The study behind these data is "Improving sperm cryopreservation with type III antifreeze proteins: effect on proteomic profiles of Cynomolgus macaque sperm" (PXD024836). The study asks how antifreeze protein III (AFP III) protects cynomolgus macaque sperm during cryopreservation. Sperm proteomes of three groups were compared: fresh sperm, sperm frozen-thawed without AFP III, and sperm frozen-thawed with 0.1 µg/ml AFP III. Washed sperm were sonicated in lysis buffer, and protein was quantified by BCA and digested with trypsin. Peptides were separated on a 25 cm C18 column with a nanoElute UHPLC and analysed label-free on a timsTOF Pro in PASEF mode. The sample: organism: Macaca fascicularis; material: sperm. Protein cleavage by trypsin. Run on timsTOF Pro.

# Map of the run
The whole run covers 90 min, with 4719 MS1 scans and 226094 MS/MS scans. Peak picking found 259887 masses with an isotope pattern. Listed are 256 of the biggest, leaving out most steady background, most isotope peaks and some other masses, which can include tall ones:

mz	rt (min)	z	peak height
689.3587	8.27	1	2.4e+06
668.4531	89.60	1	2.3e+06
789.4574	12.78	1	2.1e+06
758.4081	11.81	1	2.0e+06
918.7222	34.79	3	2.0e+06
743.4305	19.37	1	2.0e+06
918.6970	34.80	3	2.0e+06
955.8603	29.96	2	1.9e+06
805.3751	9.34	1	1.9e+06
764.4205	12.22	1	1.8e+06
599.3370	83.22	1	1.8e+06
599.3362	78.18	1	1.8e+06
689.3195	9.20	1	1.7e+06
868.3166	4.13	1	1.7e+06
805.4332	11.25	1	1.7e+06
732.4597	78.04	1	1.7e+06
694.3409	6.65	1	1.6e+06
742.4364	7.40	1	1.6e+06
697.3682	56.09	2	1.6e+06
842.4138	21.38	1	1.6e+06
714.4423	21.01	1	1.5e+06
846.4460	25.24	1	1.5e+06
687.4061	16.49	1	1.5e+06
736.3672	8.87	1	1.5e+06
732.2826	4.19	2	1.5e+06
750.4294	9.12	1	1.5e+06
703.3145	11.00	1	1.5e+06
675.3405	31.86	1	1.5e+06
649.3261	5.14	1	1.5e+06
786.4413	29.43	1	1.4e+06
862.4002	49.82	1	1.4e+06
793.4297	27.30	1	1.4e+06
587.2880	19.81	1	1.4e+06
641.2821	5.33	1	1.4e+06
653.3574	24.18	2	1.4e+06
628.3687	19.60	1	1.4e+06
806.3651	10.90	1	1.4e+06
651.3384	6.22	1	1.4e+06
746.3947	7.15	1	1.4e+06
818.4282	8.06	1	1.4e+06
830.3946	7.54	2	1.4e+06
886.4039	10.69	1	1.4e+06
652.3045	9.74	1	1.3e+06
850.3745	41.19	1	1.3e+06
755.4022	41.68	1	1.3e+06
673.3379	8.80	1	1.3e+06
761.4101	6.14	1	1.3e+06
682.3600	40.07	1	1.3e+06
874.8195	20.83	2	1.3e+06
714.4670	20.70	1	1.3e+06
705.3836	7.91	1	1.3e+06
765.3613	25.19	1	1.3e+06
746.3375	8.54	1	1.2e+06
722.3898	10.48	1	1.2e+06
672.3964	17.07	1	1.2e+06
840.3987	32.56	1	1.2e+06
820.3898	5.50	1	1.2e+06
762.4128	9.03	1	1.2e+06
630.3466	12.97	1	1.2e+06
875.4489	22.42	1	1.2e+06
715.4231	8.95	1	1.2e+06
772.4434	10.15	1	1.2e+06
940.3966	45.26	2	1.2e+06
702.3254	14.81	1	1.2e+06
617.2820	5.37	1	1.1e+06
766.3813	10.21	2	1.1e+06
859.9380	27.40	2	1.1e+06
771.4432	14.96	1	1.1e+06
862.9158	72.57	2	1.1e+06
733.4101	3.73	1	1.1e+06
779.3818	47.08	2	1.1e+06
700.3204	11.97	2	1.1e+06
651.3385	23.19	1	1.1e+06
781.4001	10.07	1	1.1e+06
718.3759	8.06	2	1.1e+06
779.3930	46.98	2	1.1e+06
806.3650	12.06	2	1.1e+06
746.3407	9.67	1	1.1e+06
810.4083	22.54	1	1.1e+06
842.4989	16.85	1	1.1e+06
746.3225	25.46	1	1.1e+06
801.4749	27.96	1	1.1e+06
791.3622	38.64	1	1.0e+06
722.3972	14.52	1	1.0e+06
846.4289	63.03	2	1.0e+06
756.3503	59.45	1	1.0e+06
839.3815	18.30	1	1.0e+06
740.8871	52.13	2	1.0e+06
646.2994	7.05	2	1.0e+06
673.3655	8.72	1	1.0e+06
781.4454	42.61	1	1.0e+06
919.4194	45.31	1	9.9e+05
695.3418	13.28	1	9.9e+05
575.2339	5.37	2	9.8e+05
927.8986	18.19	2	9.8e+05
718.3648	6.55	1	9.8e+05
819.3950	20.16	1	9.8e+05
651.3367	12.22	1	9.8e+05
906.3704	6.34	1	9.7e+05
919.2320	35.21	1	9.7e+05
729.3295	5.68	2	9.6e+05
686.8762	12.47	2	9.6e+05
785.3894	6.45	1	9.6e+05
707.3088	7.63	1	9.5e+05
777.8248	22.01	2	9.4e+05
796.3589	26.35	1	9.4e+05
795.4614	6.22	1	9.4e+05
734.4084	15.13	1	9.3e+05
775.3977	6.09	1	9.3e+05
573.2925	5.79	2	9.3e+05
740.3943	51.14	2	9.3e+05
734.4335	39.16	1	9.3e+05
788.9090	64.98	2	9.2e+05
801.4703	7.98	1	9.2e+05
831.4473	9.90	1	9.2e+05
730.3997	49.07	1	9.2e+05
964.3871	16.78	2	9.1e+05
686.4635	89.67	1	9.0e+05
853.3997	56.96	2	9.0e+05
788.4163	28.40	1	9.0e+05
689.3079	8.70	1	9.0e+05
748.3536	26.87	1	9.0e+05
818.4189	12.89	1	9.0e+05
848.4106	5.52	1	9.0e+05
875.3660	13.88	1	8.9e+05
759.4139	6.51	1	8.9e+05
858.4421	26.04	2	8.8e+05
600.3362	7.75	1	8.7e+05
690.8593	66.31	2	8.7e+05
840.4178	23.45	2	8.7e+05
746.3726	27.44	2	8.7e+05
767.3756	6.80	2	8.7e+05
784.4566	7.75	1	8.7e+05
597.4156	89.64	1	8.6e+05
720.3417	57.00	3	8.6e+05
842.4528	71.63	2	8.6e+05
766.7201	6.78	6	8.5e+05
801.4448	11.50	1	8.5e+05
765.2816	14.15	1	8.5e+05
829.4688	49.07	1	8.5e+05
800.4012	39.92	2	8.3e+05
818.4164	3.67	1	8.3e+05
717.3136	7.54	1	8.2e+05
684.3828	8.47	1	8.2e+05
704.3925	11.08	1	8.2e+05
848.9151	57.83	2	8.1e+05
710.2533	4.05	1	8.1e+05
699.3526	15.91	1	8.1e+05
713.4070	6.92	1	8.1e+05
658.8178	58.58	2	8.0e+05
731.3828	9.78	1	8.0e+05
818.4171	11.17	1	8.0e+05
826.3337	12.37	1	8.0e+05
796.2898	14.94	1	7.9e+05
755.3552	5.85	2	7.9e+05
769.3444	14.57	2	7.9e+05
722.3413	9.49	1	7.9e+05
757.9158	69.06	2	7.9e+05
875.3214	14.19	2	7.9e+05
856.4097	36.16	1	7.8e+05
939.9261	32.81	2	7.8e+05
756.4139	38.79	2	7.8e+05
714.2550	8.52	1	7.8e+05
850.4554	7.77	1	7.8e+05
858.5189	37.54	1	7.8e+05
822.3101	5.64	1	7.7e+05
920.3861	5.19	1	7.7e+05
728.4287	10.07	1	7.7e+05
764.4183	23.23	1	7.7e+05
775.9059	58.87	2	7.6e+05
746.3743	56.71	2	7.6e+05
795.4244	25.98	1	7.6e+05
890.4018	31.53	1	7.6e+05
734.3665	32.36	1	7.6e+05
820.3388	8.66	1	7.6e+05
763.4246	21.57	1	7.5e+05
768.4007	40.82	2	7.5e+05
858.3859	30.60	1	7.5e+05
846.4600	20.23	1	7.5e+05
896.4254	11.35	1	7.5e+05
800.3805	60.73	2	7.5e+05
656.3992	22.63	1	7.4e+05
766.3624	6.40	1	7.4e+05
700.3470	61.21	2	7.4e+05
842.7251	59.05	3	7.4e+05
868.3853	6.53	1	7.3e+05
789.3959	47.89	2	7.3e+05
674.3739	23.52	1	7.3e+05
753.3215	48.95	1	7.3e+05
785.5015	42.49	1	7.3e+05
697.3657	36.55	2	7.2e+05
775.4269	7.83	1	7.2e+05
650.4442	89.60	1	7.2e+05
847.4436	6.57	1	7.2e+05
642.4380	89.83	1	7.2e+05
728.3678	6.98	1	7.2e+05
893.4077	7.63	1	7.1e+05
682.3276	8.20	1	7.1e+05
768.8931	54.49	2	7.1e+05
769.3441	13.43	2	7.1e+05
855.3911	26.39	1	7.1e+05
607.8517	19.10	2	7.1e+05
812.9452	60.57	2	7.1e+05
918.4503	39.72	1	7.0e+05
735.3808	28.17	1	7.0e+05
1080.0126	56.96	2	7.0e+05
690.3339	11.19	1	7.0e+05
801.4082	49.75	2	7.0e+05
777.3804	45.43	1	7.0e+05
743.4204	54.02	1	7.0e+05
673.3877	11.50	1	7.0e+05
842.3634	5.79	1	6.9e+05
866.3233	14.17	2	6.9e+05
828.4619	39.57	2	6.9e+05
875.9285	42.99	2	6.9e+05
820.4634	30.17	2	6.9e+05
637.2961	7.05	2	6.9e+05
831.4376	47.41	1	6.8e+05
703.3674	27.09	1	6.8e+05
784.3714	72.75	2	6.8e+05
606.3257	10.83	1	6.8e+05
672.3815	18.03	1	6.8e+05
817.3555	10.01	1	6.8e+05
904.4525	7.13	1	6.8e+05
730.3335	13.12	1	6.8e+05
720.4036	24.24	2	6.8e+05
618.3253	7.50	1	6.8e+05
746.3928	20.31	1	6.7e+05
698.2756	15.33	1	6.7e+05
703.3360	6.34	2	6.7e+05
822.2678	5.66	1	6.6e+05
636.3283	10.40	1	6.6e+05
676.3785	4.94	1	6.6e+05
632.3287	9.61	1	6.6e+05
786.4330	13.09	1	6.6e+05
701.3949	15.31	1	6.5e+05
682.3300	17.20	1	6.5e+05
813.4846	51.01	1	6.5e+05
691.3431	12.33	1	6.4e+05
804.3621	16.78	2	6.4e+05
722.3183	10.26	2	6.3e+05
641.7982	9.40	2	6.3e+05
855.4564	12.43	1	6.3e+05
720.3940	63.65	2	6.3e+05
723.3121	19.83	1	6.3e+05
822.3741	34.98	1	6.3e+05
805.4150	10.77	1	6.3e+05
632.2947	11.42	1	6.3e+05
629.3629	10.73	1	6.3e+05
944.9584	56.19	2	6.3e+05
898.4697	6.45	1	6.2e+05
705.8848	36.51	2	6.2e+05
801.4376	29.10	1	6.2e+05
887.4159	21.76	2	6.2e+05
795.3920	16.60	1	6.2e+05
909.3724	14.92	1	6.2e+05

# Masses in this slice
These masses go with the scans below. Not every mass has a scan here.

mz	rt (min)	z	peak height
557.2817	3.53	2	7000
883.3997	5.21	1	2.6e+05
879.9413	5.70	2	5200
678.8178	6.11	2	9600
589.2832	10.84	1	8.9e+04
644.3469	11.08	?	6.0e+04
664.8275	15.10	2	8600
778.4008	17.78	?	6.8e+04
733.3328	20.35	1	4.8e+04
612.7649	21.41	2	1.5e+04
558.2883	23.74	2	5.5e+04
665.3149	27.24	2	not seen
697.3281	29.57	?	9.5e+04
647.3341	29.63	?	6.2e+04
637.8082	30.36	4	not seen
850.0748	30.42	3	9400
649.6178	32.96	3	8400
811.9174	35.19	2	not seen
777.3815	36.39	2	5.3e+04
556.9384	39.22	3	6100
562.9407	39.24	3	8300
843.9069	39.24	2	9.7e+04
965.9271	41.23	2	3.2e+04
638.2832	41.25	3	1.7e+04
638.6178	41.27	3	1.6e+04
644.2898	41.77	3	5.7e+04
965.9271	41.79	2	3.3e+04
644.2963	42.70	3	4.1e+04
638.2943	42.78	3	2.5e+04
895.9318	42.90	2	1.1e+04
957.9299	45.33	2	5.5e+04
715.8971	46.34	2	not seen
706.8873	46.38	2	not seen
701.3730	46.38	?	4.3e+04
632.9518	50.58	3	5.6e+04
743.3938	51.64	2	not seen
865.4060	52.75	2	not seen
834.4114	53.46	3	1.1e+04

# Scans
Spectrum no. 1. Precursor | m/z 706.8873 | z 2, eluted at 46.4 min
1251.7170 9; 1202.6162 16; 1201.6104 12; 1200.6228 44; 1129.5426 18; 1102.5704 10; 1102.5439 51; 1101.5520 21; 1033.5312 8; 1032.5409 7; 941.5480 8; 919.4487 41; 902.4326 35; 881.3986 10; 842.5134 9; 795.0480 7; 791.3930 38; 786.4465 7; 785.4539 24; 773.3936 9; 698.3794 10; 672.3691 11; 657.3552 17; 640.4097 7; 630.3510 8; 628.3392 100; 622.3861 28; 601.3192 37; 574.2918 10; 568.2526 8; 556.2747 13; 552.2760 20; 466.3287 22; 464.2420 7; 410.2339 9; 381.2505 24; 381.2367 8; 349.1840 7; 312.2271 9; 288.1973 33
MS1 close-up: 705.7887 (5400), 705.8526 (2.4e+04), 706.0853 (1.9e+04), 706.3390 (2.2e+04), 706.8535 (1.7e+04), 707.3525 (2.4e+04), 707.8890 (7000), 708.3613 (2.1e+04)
ID: VIVS[Dehydrated]LQYPQDLR
Est. probability: 90%
Other contenders: none in contention
Annotation: 288.20 -> y2; 312.23 -> b3; 381.25 -> b4; 410.23 -> int(VS[Dehydrated]LQ); 622.39 -> b6; 628.34 -> y5; 657.36 -> y11^2; 698.38 -> p-17^2; 773.39 -> y6-18; 785.45 -> b7; 791.39 -> y6; 902.43 -> y7-17; 919.45 -> y7; 1032.54 -> y8; 1101.55 -> y9; 1200.62 -> y10

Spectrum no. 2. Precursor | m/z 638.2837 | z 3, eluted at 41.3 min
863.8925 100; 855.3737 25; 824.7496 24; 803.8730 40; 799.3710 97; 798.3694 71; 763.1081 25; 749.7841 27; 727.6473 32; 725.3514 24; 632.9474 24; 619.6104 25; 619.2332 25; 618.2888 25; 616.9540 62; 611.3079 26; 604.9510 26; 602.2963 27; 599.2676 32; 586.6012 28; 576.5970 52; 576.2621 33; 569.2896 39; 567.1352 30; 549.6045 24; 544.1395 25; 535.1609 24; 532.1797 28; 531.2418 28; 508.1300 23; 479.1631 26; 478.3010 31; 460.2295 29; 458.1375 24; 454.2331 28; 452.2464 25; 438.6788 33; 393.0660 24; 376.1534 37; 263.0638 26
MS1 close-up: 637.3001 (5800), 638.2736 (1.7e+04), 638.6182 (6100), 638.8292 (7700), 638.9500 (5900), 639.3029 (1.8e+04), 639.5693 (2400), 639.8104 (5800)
ID: no reliable match

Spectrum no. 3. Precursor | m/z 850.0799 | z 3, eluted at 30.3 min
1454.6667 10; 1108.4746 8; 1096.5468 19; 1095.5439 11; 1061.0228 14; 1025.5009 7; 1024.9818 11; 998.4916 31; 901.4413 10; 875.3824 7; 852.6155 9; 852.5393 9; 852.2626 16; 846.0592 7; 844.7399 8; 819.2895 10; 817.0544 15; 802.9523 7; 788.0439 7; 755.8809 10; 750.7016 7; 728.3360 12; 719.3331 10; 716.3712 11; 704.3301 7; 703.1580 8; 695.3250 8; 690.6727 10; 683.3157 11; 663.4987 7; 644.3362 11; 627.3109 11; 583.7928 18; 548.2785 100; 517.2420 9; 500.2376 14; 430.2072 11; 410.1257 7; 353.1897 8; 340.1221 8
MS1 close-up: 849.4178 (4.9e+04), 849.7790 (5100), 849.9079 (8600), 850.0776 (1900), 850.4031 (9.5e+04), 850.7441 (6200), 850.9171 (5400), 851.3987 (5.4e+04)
ID: VSNQAC[Carbamidomethyl]QHLSGLSAPPWAKPEDR
Est. probability: 90%
Other contenders: none in contention
Annotation: 500.24 -> b5; 548.28 -> y9^2; 583.79 -> y10^2; 627.31 -> y11^2; 644.34 -> y5; 683.32 -> b13-17^2; 755.88 -> y14^2; 788.04 -> y21^3; 817.05 -> y22^3; 901.44 -> y7; 998.49 -> y8; 1024.98 -> y18^2; 1095.54 -> y9; 1108.47 -> b10-17

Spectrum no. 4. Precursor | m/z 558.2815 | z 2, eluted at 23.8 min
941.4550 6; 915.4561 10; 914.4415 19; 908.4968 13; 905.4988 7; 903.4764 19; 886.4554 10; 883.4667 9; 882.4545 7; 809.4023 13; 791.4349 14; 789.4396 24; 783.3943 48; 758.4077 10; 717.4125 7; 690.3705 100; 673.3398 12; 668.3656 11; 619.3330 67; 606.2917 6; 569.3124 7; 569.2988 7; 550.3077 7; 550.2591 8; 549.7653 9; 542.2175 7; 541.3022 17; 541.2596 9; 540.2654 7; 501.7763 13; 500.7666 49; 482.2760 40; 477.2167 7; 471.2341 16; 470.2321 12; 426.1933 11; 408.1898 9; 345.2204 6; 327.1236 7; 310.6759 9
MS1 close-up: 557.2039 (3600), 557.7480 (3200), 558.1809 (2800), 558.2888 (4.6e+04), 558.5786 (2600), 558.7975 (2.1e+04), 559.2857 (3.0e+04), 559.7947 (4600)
ID: DPNVAHHLGR
Est. probability: 99%
Other contenders: none in contention
Annotation: 327.12 -> b3; 345.22 -> y3; 408.19 -> b4-18; 426.19 -> b4; 471.23 -> b9^2; 482.28 -> y4; 500.77 -> y9^2; 549.77 -> p-17^2; 619.33 -> y5; 673.34 -> y6-17; 690.37 -> y6; 789.44 -> y7; 886.46 -> y8-17; 903.48 -> y8; 941.46 -> b9

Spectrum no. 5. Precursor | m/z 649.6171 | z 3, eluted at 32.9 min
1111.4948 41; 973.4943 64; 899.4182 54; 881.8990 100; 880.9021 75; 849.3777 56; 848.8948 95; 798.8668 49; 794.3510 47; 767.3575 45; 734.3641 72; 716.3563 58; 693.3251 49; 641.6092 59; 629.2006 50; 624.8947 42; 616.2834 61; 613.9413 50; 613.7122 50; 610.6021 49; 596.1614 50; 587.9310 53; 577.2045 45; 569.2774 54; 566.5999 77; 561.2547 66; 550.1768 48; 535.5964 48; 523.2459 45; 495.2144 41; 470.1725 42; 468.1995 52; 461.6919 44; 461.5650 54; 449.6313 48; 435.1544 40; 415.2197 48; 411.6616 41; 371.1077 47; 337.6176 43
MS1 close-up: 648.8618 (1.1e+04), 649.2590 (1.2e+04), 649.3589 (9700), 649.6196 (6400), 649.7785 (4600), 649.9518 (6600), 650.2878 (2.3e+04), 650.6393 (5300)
ID: GEM[Oxidation]M[Oxidation]DLQHGSLFFSTSK
Est. probability: 90%
Other contenders: none in contention
Annotation: 415.22 -> y7^2; 596.16 -> b5; 716.36 -> y6; 798.87 -> y14-17^2; 848.89 -> y15-64^2; 880.90 -> y15^2; 973.49 -> y9

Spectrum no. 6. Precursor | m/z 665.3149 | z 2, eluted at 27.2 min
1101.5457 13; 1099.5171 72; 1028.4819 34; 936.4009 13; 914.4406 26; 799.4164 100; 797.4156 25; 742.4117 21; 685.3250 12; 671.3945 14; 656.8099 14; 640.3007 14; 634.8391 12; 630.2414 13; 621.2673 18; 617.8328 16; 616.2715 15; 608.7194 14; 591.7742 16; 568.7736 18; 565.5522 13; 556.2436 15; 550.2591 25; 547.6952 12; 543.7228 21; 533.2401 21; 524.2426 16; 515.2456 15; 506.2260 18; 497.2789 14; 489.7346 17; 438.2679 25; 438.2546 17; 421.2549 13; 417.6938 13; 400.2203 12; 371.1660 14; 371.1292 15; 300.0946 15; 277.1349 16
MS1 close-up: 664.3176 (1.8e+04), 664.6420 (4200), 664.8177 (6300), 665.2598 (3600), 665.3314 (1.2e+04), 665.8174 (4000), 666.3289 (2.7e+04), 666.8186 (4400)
ID: VMANDPNYLHR
Est. probability: 85%
Other contenders: something else (confidence 15%)
Annotation: 506.23 -> y8-17^2; 550.26 -> y9^2; 656.81 -> p-17^2; 799.42 -> y6; 914.44 -> y7; 1028.48 -> y8; 1099.52 -> y9

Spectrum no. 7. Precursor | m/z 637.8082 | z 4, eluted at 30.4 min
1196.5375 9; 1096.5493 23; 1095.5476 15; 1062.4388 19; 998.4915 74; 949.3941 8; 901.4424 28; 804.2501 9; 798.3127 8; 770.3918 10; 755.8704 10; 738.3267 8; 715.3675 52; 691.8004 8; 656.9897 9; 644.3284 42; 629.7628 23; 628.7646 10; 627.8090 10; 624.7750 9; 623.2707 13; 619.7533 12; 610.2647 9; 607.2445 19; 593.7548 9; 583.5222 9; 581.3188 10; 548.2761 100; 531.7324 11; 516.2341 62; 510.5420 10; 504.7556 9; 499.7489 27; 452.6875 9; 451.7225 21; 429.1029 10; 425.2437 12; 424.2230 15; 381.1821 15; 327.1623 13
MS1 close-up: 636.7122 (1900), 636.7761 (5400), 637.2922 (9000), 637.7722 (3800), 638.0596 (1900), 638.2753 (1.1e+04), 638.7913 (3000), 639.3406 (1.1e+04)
Same neutral mass as scan 3, at another charge and at about the same time. Recurring here: scan 3's y5, y7, y8, y9, y9^2 and y14^2.
ID: VSNQAC[Carbamidomethyl]QHLSGLSAPPWAKPEDR
Est. probability: 90%
Other contenders: none in contention
Annotation: 499.75 -> y8^2; 516.23 -> y4; 548.28 -> y9^2; 644.33 -> y5; 715.37 -> y6; 755.87 -> y14^2; 901.44 -> y7; 998.49 -> y8; 1095.55 -> y9

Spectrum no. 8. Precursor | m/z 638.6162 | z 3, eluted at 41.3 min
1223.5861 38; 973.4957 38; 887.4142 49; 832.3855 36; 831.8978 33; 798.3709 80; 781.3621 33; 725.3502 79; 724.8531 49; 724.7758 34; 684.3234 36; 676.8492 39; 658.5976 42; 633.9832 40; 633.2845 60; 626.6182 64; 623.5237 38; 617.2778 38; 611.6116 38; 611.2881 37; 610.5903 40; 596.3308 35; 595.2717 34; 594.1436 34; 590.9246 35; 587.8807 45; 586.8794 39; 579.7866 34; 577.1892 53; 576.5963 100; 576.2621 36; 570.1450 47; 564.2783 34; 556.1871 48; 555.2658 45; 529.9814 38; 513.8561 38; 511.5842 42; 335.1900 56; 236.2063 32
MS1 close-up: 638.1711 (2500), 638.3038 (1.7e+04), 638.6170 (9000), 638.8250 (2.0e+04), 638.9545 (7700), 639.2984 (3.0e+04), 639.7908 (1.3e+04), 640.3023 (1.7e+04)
ID: no reliable match

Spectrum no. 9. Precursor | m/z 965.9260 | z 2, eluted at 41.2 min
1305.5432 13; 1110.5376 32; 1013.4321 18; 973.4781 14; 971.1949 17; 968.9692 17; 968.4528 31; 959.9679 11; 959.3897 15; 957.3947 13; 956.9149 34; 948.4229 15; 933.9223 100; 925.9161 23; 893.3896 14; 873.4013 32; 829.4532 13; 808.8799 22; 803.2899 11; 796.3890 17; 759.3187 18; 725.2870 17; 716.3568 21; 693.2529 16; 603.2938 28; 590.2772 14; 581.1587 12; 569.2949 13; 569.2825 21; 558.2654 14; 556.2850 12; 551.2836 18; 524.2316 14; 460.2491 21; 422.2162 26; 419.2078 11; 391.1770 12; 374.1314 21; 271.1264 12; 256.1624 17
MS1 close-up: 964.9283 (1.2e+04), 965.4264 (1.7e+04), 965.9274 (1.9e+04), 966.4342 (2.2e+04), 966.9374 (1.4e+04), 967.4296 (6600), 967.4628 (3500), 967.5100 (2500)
ID: GEM[Oxidation]MDLQHGSLFFSTSK
Est. probability: 45%
Other contenders: GEMM[Oxidation]DLQHGSLFFSTSK (confidence 45%)
The doubt is over which residue is modified.
Annotation, taking the likeliest candidate: 422.22 -> y4; 551.28 -> y5-18; 569.29 -> y5; 693.25 -> b6; 716.36 -> y6; 803.29 -> b7-18; 829.45 -> y7; 956.91 -> p-18^2; 973.48 -> y9; 1110.54 -> y10

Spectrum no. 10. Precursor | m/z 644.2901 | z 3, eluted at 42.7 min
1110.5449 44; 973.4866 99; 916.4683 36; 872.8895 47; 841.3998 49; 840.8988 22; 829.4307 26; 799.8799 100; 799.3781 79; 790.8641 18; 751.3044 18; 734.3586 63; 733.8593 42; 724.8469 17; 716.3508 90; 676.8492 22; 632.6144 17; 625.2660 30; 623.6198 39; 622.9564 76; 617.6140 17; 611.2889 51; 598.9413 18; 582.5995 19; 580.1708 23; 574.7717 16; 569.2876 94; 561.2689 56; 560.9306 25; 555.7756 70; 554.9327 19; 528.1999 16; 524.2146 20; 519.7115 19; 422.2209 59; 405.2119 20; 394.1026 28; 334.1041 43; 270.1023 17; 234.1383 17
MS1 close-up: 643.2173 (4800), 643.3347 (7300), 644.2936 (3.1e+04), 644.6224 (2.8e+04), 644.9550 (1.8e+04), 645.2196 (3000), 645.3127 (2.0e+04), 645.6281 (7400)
Against scan 5, this peptide measures about 15.98 Da lighter. Shared peaks include that scan's y6 and y9. Moved by the same mass: scan 5's b5 to 580.17.
ID: GEM[Oxidation]MDLQHGSLFFSTSK
Est. probability: 98%
Other contenders: none in contention
Annotation: 234.14 -> y2; 334.10 -> b3; 394.10 -> int(M[Oxidation]MD); 405.21 -> int(GSLF); 422.22 -> y4; 555.78 -> y10^2; 569.29 -> y5; 580.17 -> b5; 611.29 -> y11-17^2; 622.96 -> p-64^3; 716.35 -> y6; 724.85 -> y13-18^2; 733.86 -> y13^2; 734.36 -> y13^2 isotope; 790.86 -> y14-17^2; 799.38 -> y14^2; 799.88 -> y14^2 isotope; 829.43 -> y7; 840.90 -> y15-64^2; 872.89 -> y15^2; 916.47 -> y8; 973.49 -> y9; 1110.54 -> y10

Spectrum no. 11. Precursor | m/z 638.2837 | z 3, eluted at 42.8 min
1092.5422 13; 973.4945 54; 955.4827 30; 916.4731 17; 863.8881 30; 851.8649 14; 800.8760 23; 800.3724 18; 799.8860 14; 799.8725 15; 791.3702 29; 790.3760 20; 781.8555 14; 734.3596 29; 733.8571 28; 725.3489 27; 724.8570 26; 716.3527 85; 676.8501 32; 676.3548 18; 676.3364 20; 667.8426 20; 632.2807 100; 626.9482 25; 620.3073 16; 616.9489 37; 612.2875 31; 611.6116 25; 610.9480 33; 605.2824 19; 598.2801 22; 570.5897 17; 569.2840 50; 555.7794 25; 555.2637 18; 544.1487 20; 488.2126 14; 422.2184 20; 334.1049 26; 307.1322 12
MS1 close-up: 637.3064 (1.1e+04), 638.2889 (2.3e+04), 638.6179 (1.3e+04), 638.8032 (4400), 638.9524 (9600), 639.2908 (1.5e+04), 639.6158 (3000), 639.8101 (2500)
Against scan 10, this peptide measures about 18.02 Da lighter. Shared peaks include that scan's b3, y4, y5, y6, y8, y9 and y10^2. Shifted by that mass, divided by the ion's charge: scan 10's y13^2 to 724.86, y14^2 to 790.38, y15^2 to 863.89.
ID: GEM[Oxidation]MD[Dehydrated]LQHGSLFFSTSK
Est. probability: 85%
Other contenders: something else (confidence 15%)
Annotation: 334.10 -> b3; 422.22 -> y4; 544.15 -> b5-18; 555.78 -> y10^2; 569.28 -> y5; 616.95 -> p-64^3; 632.28 -> p-18^3; 667.84 -> y12-17^2; 676.35 -> y12^2; 716.35 -> y6; 724.86 -> y13^2; 781.86 -> y14-17^2; 790.38 -> y14^2; 863.89 -> y15^2; 916.47 -> y8; 955.48 -> y9-18; 973.49 -> y9; 1092.54 -> y10-18

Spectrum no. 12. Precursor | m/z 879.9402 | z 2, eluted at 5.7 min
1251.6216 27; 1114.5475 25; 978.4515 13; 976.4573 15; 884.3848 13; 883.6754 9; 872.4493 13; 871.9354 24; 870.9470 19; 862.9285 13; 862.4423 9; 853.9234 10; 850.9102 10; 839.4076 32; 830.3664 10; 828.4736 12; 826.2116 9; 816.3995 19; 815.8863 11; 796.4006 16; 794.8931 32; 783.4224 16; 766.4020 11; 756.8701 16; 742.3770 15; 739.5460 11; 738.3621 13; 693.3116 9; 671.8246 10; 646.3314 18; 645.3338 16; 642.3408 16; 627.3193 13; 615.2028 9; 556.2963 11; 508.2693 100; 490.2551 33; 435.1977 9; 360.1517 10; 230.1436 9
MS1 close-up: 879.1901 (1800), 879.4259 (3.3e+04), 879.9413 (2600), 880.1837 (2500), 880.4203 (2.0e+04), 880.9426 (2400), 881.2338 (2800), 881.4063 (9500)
ID: AVIGTNNIHGHHPYTK
Est. probability: 90%
Other contenders: none in contention
Annotation: 230.14 -> y2-18; 490.26 -> y4-18; 508.27 -> y4; 556.30 -> b6; 627.32 -> y5-18; 645.33 -> y5; 738.36 -> y13^2; 766.40 -> b8-17; 783.42 -> b8; 794.89 -> y14^2; 839.41 -> y7; 870.95 -> p-18^2; 976.46 -> y8; 1114.55 -> b11; 1251.62 -> b12

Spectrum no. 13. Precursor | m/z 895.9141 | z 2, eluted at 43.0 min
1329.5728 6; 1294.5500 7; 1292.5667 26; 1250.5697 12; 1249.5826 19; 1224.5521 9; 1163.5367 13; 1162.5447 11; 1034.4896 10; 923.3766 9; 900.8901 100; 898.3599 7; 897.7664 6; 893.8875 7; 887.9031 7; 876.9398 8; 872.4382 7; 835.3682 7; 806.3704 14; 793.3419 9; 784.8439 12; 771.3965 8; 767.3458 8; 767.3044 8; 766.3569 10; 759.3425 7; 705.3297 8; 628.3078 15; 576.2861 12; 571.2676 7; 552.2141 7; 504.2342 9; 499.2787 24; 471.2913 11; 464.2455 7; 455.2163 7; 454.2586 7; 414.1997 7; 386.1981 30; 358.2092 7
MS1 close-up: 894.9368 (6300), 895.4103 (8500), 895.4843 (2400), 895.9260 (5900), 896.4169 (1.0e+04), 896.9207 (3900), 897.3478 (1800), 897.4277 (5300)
ID: ADKVDWLQSQNGVC[Carbamidomethyl]K[Carbamyl]
Est. probability: 40%
Other contenders: something else (confidence 60%)
Annotation: 835.37 -> y7

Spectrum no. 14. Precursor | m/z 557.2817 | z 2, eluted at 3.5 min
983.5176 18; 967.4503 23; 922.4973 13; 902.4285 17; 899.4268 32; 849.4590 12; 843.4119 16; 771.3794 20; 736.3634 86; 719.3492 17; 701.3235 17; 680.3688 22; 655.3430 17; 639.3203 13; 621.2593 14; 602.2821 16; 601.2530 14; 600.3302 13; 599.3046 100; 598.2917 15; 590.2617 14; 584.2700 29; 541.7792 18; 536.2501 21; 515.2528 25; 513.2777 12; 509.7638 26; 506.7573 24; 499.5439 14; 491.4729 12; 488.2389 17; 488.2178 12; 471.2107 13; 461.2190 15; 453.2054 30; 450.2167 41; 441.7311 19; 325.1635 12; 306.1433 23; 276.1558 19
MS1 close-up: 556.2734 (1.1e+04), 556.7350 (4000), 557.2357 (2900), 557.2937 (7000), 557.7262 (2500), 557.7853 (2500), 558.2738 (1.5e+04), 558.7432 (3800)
ID: TLYHSVHEK
Est. probability: 98%
Other contenders: none in contention
Annotation: 276.16 -> y2; 450.22 -> y7^2; 453.21 -> int(SVHE); 461.22 -> int(HSVH); 506.76 -> y8^2; 515.25 -> b4; 584.27 -> b5-18; 599.30 -> y5; 602.28 -> b5; 736.36 -> y6; 899.43 -> y7; 967.45 -> b8

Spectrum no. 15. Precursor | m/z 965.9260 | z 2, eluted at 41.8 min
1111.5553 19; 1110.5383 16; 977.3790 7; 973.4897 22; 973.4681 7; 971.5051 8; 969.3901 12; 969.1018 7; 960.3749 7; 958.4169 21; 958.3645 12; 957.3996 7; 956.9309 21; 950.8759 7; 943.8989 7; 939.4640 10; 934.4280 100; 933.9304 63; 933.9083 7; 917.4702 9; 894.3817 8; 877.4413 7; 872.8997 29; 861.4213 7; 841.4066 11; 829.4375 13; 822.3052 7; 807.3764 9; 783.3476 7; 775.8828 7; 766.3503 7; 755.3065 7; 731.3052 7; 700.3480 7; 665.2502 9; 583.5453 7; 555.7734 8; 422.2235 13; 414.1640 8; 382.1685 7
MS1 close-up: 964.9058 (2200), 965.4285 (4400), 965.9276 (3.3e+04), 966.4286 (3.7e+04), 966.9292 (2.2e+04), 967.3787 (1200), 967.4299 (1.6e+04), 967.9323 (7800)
The same neutral mass as scan 10, at another charge. A modification may sit on another residue here, which would move the fragments between the two sites. Shared peaks include scan 10's y4, y7, y9, y10, y10^2 and y15^2.
ID: GEMM[Oxidation]DLQHGSLFFSTSK
Est. probability: 85%
Other contenders: GEM[Oxidation]MDLQHGSLFFSTSK (confidence 5%)
The doubt is over which residue is modified.
Annotation, taking the likeliest candidate: 422.22 -> y4; 555.77 -> y10^2; 807.38 -> y14^2; 829.44 -> y7; 872.90 -> y15^2; 933.93 -> p-64^2; 934.43 -> p-64^2 isotope; 956.93 -> p-18^2; 957.40 -> p-17^2; 958.36 -> b8; 973.49 -> y9; 1110.54 -> y10

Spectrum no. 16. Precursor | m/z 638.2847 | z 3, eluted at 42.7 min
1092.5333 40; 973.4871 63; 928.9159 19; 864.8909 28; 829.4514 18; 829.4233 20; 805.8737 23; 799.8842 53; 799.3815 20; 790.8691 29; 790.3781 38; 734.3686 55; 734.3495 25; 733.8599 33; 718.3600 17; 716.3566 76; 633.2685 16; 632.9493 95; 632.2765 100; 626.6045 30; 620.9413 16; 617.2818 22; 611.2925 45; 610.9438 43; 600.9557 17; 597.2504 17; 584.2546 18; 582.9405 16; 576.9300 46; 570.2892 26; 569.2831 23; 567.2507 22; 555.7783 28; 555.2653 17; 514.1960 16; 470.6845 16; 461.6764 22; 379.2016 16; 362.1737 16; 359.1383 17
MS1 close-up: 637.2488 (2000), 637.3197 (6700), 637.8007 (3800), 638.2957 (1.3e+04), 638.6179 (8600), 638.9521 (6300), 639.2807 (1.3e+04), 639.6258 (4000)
ID: GE[Dehydrated]M[Oxidation]MDLQHGSLFFSTSK
Est. probability: 30%
Other contenders: GEM[Oxidation]MD[Dehydrated]LQHGSLFFSTSK (confidence 5%); something else (confidence 65%)
The doubt is over which residue is modified.
Annotation, taking the likeliest candidate: 461.68 -> b8-18^2; 470.68 -> b8^2; 555.78 -> y10^2; 569.28 -> y5; 611.29 -> y11-17^2; 632.28 -> p-18^3; 716.36 -> y6; 733.86 -> y13^2; 790.38 -> y14-18^2; 790.87 -> y14-17^2; 799.38 -> y14^2; 829.45 -> y7; 973.49 -> y9; 1092.53 -> y10-18

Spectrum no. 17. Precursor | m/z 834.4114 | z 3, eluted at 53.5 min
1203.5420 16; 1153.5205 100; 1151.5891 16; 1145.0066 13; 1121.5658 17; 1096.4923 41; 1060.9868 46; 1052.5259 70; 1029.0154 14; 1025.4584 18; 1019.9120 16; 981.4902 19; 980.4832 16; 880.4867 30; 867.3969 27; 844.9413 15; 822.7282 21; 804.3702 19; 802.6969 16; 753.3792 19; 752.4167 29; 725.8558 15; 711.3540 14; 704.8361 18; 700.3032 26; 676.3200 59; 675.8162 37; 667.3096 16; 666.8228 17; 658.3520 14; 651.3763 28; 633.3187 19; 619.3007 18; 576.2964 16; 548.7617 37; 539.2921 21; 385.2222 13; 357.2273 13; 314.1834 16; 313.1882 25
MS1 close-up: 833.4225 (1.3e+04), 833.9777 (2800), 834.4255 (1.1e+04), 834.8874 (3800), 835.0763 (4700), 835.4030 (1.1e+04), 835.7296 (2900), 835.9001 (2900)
ID: EMAIGDHILQQNVN[Deamidated]GQTISLYR
Est. probability: 85%
Other contenders: something else (confidence 15%)
Annotation: 576.30 -> y10^2; 633.32 -> y11^2; 651.38 -> y5; 666.82 -> b12-18^2; 667.31 -> b12-17^2; 675.82 -> b12^2; 676.32 -> b12^2 isotope; 752.42 -> y6; 867.40 -> b8; 880.49 -> y7; 980.48 -> b9; 981.49 -> b9 isotope; 1029.02 -> y18^2; 1052.53 -> y9; 1151.59 -> y10

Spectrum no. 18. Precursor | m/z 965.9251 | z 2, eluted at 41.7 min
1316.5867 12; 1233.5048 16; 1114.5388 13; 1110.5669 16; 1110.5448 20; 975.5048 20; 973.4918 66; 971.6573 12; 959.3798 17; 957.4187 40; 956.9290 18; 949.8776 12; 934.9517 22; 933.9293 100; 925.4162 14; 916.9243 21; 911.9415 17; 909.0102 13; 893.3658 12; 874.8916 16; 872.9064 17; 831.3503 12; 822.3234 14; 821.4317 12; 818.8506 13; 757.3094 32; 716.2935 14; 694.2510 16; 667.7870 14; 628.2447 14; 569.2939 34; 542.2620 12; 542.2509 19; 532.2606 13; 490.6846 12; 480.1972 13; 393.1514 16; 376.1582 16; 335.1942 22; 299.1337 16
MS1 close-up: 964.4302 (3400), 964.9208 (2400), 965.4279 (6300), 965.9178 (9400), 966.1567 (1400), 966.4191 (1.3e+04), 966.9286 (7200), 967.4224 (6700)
The same neutral mass as scan 10, at another charge. A modification may sit on another residue here, which would move the fragments between the two sites. Shared peaks include scan 10's y5, y9, y10 and y15^2.
ID: GEMM[Oxidation]DLQHGSLFFSTSK
Est. probability: 60%
Other contenders: GEM[Oxidation]MDLQHGSLFFSTSK (confidence 30%)
The doubt is over which residue is modified.
Annotation, taking the likeliest candidate: 335.19 -> y3; 569.29 -> y5; 872.91 -> y15^2; 956.93 -> p-18^2; 957.42 -> p-17^2; 973.49 -> y9; 1110.57 -> y10

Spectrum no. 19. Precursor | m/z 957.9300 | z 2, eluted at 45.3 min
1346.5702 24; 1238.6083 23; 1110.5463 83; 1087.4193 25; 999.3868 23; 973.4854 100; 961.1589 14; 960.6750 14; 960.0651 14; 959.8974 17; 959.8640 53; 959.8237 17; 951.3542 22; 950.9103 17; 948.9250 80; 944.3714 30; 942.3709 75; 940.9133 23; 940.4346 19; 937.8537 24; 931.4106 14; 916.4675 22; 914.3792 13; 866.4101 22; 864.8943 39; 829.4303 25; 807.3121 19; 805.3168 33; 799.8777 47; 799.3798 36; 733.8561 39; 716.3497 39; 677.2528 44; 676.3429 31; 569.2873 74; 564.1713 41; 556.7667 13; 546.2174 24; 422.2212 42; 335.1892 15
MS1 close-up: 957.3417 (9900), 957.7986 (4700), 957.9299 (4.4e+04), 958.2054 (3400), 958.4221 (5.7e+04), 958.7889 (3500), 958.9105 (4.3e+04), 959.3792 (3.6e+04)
Against scan 15, the neutral mass is about 15.99 Da lighter. The peaks in common include scan 15's y4, y7, y9 and y10. Moved by the same mass, divided by the ion's charge: that scan's b8 to 942.37, y14^2 to 799.38, y15^2 to 864.89.
ID: GEMMDLQHGSLFFSTSK
Est. probability: 99%
Other contenders: none in contention
Annotation: 335.19 -> y3; 422.22 -> y4; 564.17 -> b5; 569.29 -> y5; 676.34 -> y12^2; 677.25 -> b6; 716.35 -> y6; 733.86 -> y13^2; 799.38 -> y14^2; 799.88 -> y14^2 isotope; 805.32 -> b7; 829.43 -> y7; 864.89 -> y15^2; 914.38 -> a8; 916.47 -> y8; 942.37 -> b8; 948.93 -> p-18^2; 973.49 -> y9; 999.39 -> b9; 1110.55 -> y10; 1238.61 -> y11; 1346.57 -> b12

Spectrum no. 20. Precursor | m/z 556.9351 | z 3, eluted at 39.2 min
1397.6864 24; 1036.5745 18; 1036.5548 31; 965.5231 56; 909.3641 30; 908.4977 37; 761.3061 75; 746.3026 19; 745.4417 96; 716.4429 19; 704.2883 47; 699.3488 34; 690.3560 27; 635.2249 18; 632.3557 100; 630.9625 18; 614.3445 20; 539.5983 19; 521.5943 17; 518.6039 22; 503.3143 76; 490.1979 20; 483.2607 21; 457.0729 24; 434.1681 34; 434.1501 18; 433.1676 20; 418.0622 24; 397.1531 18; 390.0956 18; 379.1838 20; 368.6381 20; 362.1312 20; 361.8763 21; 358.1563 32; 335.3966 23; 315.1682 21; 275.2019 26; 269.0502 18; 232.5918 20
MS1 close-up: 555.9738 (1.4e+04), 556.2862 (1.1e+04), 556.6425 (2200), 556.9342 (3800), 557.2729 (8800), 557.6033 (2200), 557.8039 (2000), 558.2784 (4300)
ID: SDPT[Dehydrated]SYAGYIEDLKK
Est. probability: 15%
Other contenders: S[Dehydrated]DPTSYAGYIEDLKK (confidence 10%); SDPTS[Dehydrated]YAGYIEDLKK (confidence 10%); SD[Dehydrated]PTSYAGYIEDLKK (confidence 10%); something else (confidence 55%)
The doubt is over which residue is modified.
Annotation, taking the likeliest candidate: 275.20 -> y2; 358.16 -> int(IED); 483.26 -> y8^2; 503.31 -> y4; 614.34 -> y5-18; 632.36 -> y5; 704.29 -> b7; 745.44 -> y6; 761.31 -> b8; 908.50 -> y7; 965.52 -> y8; 1036.57 -> y9

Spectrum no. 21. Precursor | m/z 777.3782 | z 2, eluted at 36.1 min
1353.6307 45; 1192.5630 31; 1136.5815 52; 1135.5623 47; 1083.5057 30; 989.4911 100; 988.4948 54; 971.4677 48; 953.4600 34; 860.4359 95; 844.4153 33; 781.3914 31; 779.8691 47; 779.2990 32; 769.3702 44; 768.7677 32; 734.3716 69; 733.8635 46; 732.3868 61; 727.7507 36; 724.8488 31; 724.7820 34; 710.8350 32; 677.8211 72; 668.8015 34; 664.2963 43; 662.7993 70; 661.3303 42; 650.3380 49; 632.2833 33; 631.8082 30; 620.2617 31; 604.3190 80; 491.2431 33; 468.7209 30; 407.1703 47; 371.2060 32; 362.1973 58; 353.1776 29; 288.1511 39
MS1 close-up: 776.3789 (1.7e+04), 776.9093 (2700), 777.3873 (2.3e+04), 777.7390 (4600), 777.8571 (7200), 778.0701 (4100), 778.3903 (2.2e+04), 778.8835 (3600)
ID: SLSMFQQQLEQSK
Est. probability: 99%
Other contenders: none in contention
Annotation: 288.15 -> b3; 362.20 -> y3; 407.17 -> int(MFQ); 491.24 -> y4; 604.32 -> y5; 668.80 -> y11-17^2; 724.85 -> y12-18^2; 732.39 -> y6; 733.86 -> y12^2; 734.37 -> y12^2 isotope; 860.44 -> y7; 971.47 -> y8-17; 988.49 -> y8; 1135.56 -> y9; 1192.56 -> b10; 1353.63 -> y11

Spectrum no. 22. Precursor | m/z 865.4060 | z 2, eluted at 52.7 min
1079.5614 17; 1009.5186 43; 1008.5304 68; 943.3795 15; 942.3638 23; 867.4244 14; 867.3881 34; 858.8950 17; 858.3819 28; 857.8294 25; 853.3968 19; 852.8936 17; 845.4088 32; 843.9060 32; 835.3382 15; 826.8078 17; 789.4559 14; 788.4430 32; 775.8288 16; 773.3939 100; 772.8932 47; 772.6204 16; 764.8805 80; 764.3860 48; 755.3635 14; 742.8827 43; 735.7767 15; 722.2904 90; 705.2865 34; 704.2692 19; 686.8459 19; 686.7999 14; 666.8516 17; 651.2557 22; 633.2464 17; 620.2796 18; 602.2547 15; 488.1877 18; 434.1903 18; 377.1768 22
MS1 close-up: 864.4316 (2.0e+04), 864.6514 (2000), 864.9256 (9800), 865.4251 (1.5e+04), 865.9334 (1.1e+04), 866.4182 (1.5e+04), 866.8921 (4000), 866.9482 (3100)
ID: SDPTSYAGYIEDLK[Carbamyl]K
Est. probability: 30%
Other contenders: something else (confidence 70%)
Annotation: 633.25 -> b6-18; 651.26 -> b6; 722.29 -> b7; 764.39 -> y13^2; 788.44 -> y6; 1008.53 -> y8; 1079.56 -> y9

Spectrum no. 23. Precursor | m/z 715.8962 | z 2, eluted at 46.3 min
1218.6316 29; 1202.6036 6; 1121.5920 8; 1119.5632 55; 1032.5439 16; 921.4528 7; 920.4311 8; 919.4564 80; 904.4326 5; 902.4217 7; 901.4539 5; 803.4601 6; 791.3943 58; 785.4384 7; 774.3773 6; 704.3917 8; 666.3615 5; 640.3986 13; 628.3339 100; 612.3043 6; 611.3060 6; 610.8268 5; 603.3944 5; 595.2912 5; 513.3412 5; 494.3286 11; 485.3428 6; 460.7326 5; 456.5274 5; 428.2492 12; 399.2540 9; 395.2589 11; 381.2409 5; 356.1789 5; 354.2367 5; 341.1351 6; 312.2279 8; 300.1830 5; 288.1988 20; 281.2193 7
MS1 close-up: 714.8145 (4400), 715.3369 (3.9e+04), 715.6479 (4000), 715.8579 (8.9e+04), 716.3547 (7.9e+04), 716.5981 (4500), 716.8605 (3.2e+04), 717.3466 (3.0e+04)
Against scan 1, the neutral mass is about 18.02 Da heavier. The peaks in common include that scan's b3, y2, y5, y6, y7 and y8. Moved by the same mass, divided by the ion's charge: scan 1's b6 to 640.40, b7 to 803.46, y9 to 1119.56, y10 to 1218.63, y11^2 to 666.36.
ID: VIVSLQYPQDLR
Est. probability: 99%
Other contenders: none in contention
Annotation: 288.20 -> y2; 312.23 -> b3; 381.24 -> b4-18; 399.25 -> b4; 494.33 -> b5-18; 611.31 -> y5-17; 628.33 -> y5; 640.40 -> b6; 666.36 -> y11^2; 774.38 -> y6-17; 785.44 -> b7-18; 791.39 -> y6; 803.46 -> b7; 901.45 -> y7-18; 902.42 -> y7-17; 919.46 -> y7; 1032.54 -> y8; 1119.56 -> y9; 1218.63 -> y10

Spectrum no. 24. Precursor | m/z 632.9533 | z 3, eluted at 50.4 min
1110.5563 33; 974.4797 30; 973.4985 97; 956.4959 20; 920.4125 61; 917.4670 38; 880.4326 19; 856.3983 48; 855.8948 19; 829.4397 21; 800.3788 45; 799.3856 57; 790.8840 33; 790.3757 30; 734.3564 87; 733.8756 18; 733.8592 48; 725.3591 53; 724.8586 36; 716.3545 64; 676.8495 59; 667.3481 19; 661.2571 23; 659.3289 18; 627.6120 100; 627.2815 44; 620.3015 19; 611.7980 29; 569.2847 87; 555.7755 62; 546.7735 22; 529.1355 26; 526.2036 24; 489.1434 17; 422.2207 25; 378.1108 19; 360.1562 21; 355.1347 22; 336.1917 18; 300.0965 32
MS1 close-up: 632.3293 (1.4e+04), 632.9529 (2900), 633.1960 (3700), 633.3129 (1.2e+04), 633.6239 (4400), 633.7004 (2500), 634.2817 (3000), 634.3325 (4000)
ID: unassigned

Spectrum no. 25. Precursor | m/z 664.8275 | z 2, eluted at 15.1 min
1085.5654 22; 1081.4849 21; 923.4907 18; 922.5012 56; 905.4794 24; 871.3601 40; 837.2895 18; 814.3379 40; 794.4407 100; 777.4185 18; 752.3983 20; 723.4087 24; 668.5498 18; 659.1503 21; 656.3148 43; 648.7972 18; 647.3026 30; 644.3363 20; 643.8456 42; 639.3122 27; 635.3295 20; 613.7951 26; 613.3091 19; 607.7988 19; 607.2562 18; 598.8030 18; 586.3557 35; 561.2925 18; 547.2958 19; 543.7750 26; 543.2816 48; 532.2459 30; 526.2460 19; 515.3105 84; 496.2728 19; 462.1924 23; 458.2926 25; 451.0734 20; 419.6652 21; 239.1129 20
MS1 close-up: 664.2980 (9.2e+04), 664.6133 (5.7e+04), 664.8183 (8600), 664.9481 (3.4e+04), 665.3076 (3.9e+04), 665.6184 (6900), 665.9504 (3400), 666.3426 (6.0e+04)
ID: NEYQAHAGPITK
Est. probability: 99%
Other contenders: none in contention
Annotation: 458.29 -> y4; 515.31 -> y5; 532.25 -> b10-18^2; 543.28 -> y10^2; 586.36 -> y6; 598.80 -> y11-18^2; 607.80 -> y11^2; 656.31 -> p-17^2; 723.41 -> y7; 777.42 -> y8-17; 794.44 -> y8; 814.34 -> b7; 871.36 -> b8; 905.48 -> y9-17; 922.50 -> y9; 1081.48 -> b10; 1085.57 -> y10

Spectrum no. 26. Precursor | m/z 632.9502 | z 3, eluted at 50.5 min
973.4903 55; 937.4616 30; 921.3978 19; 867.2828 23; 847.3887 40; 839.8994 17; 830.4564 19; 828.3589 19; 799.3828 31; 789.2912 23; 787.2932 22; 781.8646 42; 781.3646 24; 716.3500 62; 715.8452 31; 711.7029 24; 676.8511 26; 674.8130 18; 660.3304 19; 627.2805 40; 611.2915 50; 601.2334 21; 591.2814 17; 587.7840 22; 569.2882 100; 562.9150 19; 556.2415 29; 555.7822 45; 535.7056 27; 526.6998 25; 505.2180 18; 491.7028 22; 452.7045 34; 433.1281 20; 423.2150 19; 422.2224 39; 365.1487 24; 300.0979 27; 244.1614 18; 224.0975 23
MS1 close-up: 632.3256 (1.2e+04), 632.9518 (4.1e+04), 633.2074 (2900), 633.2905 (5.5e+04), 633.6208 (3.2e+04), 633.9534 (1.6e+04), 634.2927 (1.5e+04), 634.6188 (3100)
ID: GE[Dehydrated]MMDLQHGSLFFSTSK
Est. probability: 35%
Other contenders: something else (confidence 65%)
Annotation: 300.10 -> b3; 422.22 -> y4; 555.78 -> y10^2; 569.29 -> y5; 611.29 -> y11-17^2; 627.28 -> p-17^3; 716.35 -> y6; 787.29 -> b7; 799.38 -> y14^2; 973.49 -> y9

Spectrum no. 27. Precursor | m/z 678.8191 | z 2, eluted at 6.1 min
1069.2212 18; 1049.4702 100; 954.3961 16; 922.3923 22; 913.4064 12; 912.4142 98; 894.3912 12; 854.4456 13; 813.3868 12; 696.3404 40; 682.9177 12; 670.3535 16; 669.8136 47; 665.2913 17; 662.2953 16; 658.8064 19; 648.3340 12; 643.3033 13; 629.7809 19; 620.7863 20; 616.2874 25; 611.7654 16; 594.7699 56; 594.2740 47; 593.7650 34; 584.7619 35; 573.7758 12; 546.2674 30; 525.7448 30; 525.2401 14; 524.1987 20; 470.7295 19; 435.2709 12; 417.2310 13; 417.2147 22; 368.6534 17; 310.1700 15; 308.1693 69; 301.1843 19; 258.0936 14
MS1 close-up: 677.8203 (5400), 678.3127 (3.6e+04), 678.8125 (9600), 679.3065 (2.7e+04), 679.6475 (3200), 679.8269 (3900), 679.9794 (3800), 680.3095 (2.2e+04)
ID: VAHHTDC[Carbamidomethyl]TFIR
Est. probability: 99%
Other contenders: none in contention
Annotation: 308.17 -> b3; 435.27 -> y3; 525.24 -> y8^2; 546.27 -> b5; 584.76 -> y9-18^2; 593.77 -> y9^2; 620.79 -> y10-17^2; 669.81 -> p-18^2; 696.34 -> y5; 894.39 -> y7-18; 912.41 -> y7; 922.39 -> b8; 1049.47 -> y8

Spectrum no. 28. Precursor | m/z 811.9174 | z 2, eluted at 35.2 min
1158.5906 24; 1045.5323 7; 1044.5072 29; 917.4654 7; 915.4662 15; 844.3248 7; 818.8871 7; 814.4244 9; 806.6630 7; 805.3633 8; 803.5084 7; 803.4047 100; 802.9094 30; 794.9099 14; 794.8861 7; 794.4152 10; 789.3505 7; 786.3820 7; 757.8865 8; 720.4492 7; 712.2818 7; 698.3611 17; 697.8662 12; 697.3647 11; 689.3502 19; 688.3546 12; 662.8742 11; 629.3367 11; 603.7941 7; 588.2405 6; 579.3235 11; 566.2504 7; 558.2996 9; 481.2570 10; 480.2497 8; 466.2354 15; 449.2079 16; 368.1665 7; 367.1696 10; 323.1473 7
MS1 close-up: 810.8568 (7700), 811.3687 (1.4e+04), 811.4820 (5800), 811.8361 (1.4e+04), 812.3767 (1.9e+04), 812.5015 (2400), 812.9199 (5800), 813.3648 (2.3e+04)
ID: QTHVIENLHAAAYR
Est. probability: 99%
Other contenders: none in contention
Annotation: 367.17 -> b3; 449.21 -> b4-17; 466.24 -> b4; 480.25 -> y4; 579.32 -> b5; 688.35 -> y6; 697.36 -> y12^2; 697.87 -> y12^2 isotope; 802.91 -> p-18^2; 803.40 -> p-17^2; 805.36 -> b7-17; 915.47 -> y8; 917.47 -> b8-18; 1044.51 -> y9

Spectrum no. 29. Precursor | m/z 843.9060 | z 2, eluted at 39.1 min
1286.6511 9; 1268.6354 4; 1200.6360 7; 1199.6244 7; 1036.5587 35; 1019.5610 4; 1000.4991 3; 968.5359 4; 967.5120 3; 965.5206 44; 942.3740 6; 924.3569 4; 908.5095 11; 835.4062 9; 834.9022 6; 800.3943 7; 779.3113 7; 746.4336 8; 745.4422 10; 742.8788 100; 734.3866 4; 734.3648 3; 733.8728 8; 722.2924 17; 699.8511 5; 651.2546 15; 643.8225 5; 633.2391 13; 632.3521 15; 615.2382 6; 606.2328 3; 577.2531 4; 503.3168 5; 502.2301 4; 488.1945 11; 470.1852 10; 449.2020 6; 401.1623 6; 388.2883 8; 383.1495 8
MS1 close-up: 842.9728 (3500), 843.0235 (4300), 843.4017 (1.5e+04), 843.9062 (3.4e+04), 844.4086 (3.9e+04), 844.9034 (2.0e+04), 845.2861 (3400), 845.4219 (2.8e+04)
ID: SDPTSYAGYIEDLKK
Est. probability: 99%
Other contenders: none in contention
Annotation: 383.15 -> b4-18; 388.29 -> y3; 401.16 -> b4; 449.20 -> int(PTSY); 470.19 -> b5-18; 488.19 -> b5; 503.32 -> y4; 577.25 -> int(PTSYAG); 632.35 -> y5; 633.24 -> b6-18; 643.82 -> y11^2; 651.25 -> b6; 722.29 -> b7; 733.87 -> y13-18^2; 734.36 -> y13-17^2; 742.88 -> y13^2; 745.44 -> y6; 779.31 -> b8; 800.39 -> y14^2; 834.90 -> p-18^2; 835.41 -> p-18^2 isotope; 908.51 -> y7; 924.36 -> b9-18; 942.37 -> b9; 965.52 -> y8; 1036.56 -> y9; 1199.62 -> y10; 1200.64 -> y10 isotope; 1268.64 -> y11-18; 1286.65 -> y11

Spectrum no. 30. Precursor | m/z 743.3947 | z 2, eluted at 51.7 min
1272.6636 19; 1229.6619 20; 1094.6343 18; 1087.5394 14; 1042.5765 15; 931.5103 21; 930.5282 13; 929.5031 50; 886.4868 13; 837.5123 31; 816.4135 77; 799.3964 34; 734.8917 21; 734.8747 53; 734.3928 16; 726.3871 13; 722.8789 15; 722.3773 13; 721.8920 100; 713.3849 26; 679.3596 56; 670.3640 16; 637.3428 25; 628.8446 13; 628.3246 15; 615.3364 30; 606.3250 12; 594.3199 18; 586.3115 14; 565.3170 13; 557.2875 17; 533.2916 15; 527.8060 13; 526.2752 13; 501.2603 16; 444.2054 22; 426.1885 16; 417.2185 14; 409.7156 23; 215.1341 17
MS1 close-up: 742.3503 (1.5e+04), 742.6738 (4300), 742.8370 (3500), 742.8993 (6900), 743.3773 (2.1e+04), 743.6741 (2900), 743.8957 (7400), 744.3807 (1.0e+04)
ID: NVTEIIHFWK[Carbamyl]R
Est. probability: 85%
Other contenders: something else (confidence 15%)
Annotation: 426.19 -> b4-18; 444.21 -> b4; 557.29 -> b5; 586.31 -> y8^2; 628.32 -> y9-17^2; 670.36 -> b6; 679.36 -> y4; 734.39 -> p-18^2; 734.89 -> p-17^2; 799.40 -> y5-17; 816.41 -> y5; 929.50 -> y6; 1042.58 -> y7; 1272.66 -> y9

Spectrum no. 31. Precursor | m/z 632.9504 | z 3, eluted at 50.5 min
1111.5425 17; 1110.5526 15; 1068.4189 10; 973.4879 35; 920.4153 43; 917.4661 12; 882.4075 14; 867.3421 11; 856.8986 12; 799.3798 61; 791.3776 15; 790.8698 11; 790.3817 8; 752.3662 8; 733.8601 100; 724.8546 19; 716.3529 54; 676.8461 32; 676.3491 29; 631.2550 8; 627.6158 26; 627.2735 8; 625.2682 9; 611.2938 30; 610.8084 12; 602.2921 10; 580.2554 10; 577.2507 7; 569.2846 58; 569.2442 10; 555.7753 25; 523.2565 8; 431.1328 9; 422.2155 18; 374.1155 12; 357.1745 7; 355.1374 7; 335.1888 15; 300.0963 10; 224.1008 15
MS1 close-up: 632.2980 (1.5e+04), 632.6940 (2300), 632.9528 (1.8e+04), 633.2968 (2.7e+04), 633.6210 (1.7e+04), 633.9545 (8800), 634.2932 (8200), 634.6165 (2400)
ID: none found

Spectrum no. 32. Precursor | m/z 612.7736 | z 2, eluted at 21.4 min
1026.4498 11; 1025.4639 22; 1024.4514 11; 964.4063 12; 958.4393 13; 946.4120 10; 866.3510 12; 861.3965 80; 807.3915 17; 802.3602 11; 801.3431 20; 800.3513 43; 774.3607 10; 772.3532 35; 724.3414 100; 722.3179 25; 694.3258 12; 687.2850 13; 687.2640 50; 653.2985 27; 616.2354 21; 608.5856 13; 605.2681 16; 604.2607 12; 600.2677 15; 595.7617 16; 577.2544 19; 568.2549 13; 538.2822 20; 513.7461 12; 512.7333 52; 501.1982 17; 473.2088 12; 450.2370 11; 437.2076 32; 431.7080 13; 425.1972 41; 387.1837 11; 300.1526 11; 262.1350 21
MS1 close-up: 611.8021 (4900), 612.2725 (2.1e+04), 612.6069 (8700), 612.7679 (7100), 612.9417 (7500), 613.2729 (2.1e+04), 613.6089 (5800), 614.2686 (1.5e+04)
ID: AEYHADIYDK
Est. probability: 99%
Other contenders: none in contention
Annotation: 262.14 -> y2; 300.15 -> int(ADI); 425.20 -> y3; 437.21 -> int(HADI); 473.21 -> a4; 501.20 -> b4; 512.73 -> y8^2; 538.28 -> y4; 577.25 -> y9^2; 604.26 -> p-17^2; 687.26 -> b6; 724.34 -> y6; 772.35 -> a7; 800.35 -> b7; 861.40 -> y7; 1024.45 -> y8

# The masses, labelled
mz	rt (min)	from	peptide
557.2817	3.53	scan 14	TLYHSVHEK
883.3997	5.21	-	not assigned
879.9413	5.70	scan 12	AVIGTNNIHGHHPYTK
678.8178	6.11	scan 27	VAHHTDC[Carbamidomethyl]TFIR
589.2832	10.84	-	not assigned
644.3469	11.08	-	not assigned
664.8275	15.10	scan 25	NEYQAHAGPITK
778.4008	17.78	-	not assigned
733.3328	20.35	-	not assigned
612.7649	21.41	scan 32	AEYHADIYDK
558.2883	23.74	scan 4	DPNVAHHLGR
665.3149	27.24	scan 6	VMANDPNYLHR
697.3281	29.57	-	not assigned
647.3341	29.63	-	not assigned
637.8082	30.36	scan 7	VSNQAC[Carbamidomethyl]QHLSGLSAPPWAKPEDR
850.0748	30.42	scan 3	VSNQAC[Carbamidomethyl]QHLSGLSAPPWAKPEDR
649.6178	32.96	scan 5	GEM[Oxidation]M[Oxidation]DLQHGSLFFSTSK
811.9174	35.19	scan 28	QTHVIENLHAAAYR
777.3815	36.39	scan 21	SLSMFQQQLEQSK
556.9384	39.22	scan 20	SDPT[Dehydrated]SYAGYIEDLKK (only a guess)
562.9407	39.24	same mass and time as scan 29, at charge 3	SDPTSYAGYIEDLKK
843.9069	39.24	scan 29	SDPTSYAGYIEDLKK
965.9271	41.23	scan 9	GEM[Oxidation]MDLQHGSLFFSTSK (site uncertain)
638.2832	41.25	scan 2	not assigned
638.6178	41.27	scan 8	not assigned
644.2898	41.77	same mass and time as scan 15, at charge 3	GEMM[Oxidation]DLQHGSLFFSTSK (site uncertain)
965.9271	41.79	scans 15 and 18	GEMM[Oxidation]DLQHGSLFFSTSK (site uncertain)
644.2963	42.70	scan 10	GEM[Oxidation]MDLQHGSLFFSTSK
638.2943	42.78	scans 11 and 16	GEM[Oxidation]MD[Dehydrated]LQHGSLFFSTSK
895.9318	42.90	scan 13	ADKVDWLQSQNGVC[Carbamidomethyl]K[Carbamyl] (only a guess)
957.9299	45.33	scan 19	GEMMDLQHGSLFFSTSK
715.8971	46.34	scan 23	VIVSLQYPQDLR
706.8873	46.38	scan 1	VIVS[Dehydrated]LQYPQDLR
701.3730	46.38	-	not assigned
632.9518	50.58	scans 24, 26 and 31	GE[Dehydrated]MMDLQHGSLFFSTSK (only a guess)
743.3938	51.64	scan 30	NVTEIIHFWK[Carbamyl]R
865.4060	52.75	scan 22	SDPTSYAGYIEDLK[Carbamyl]K (only a guess)
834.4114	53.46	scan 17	EMAIGDHILQQNVN[Deamidated]GQTISLYR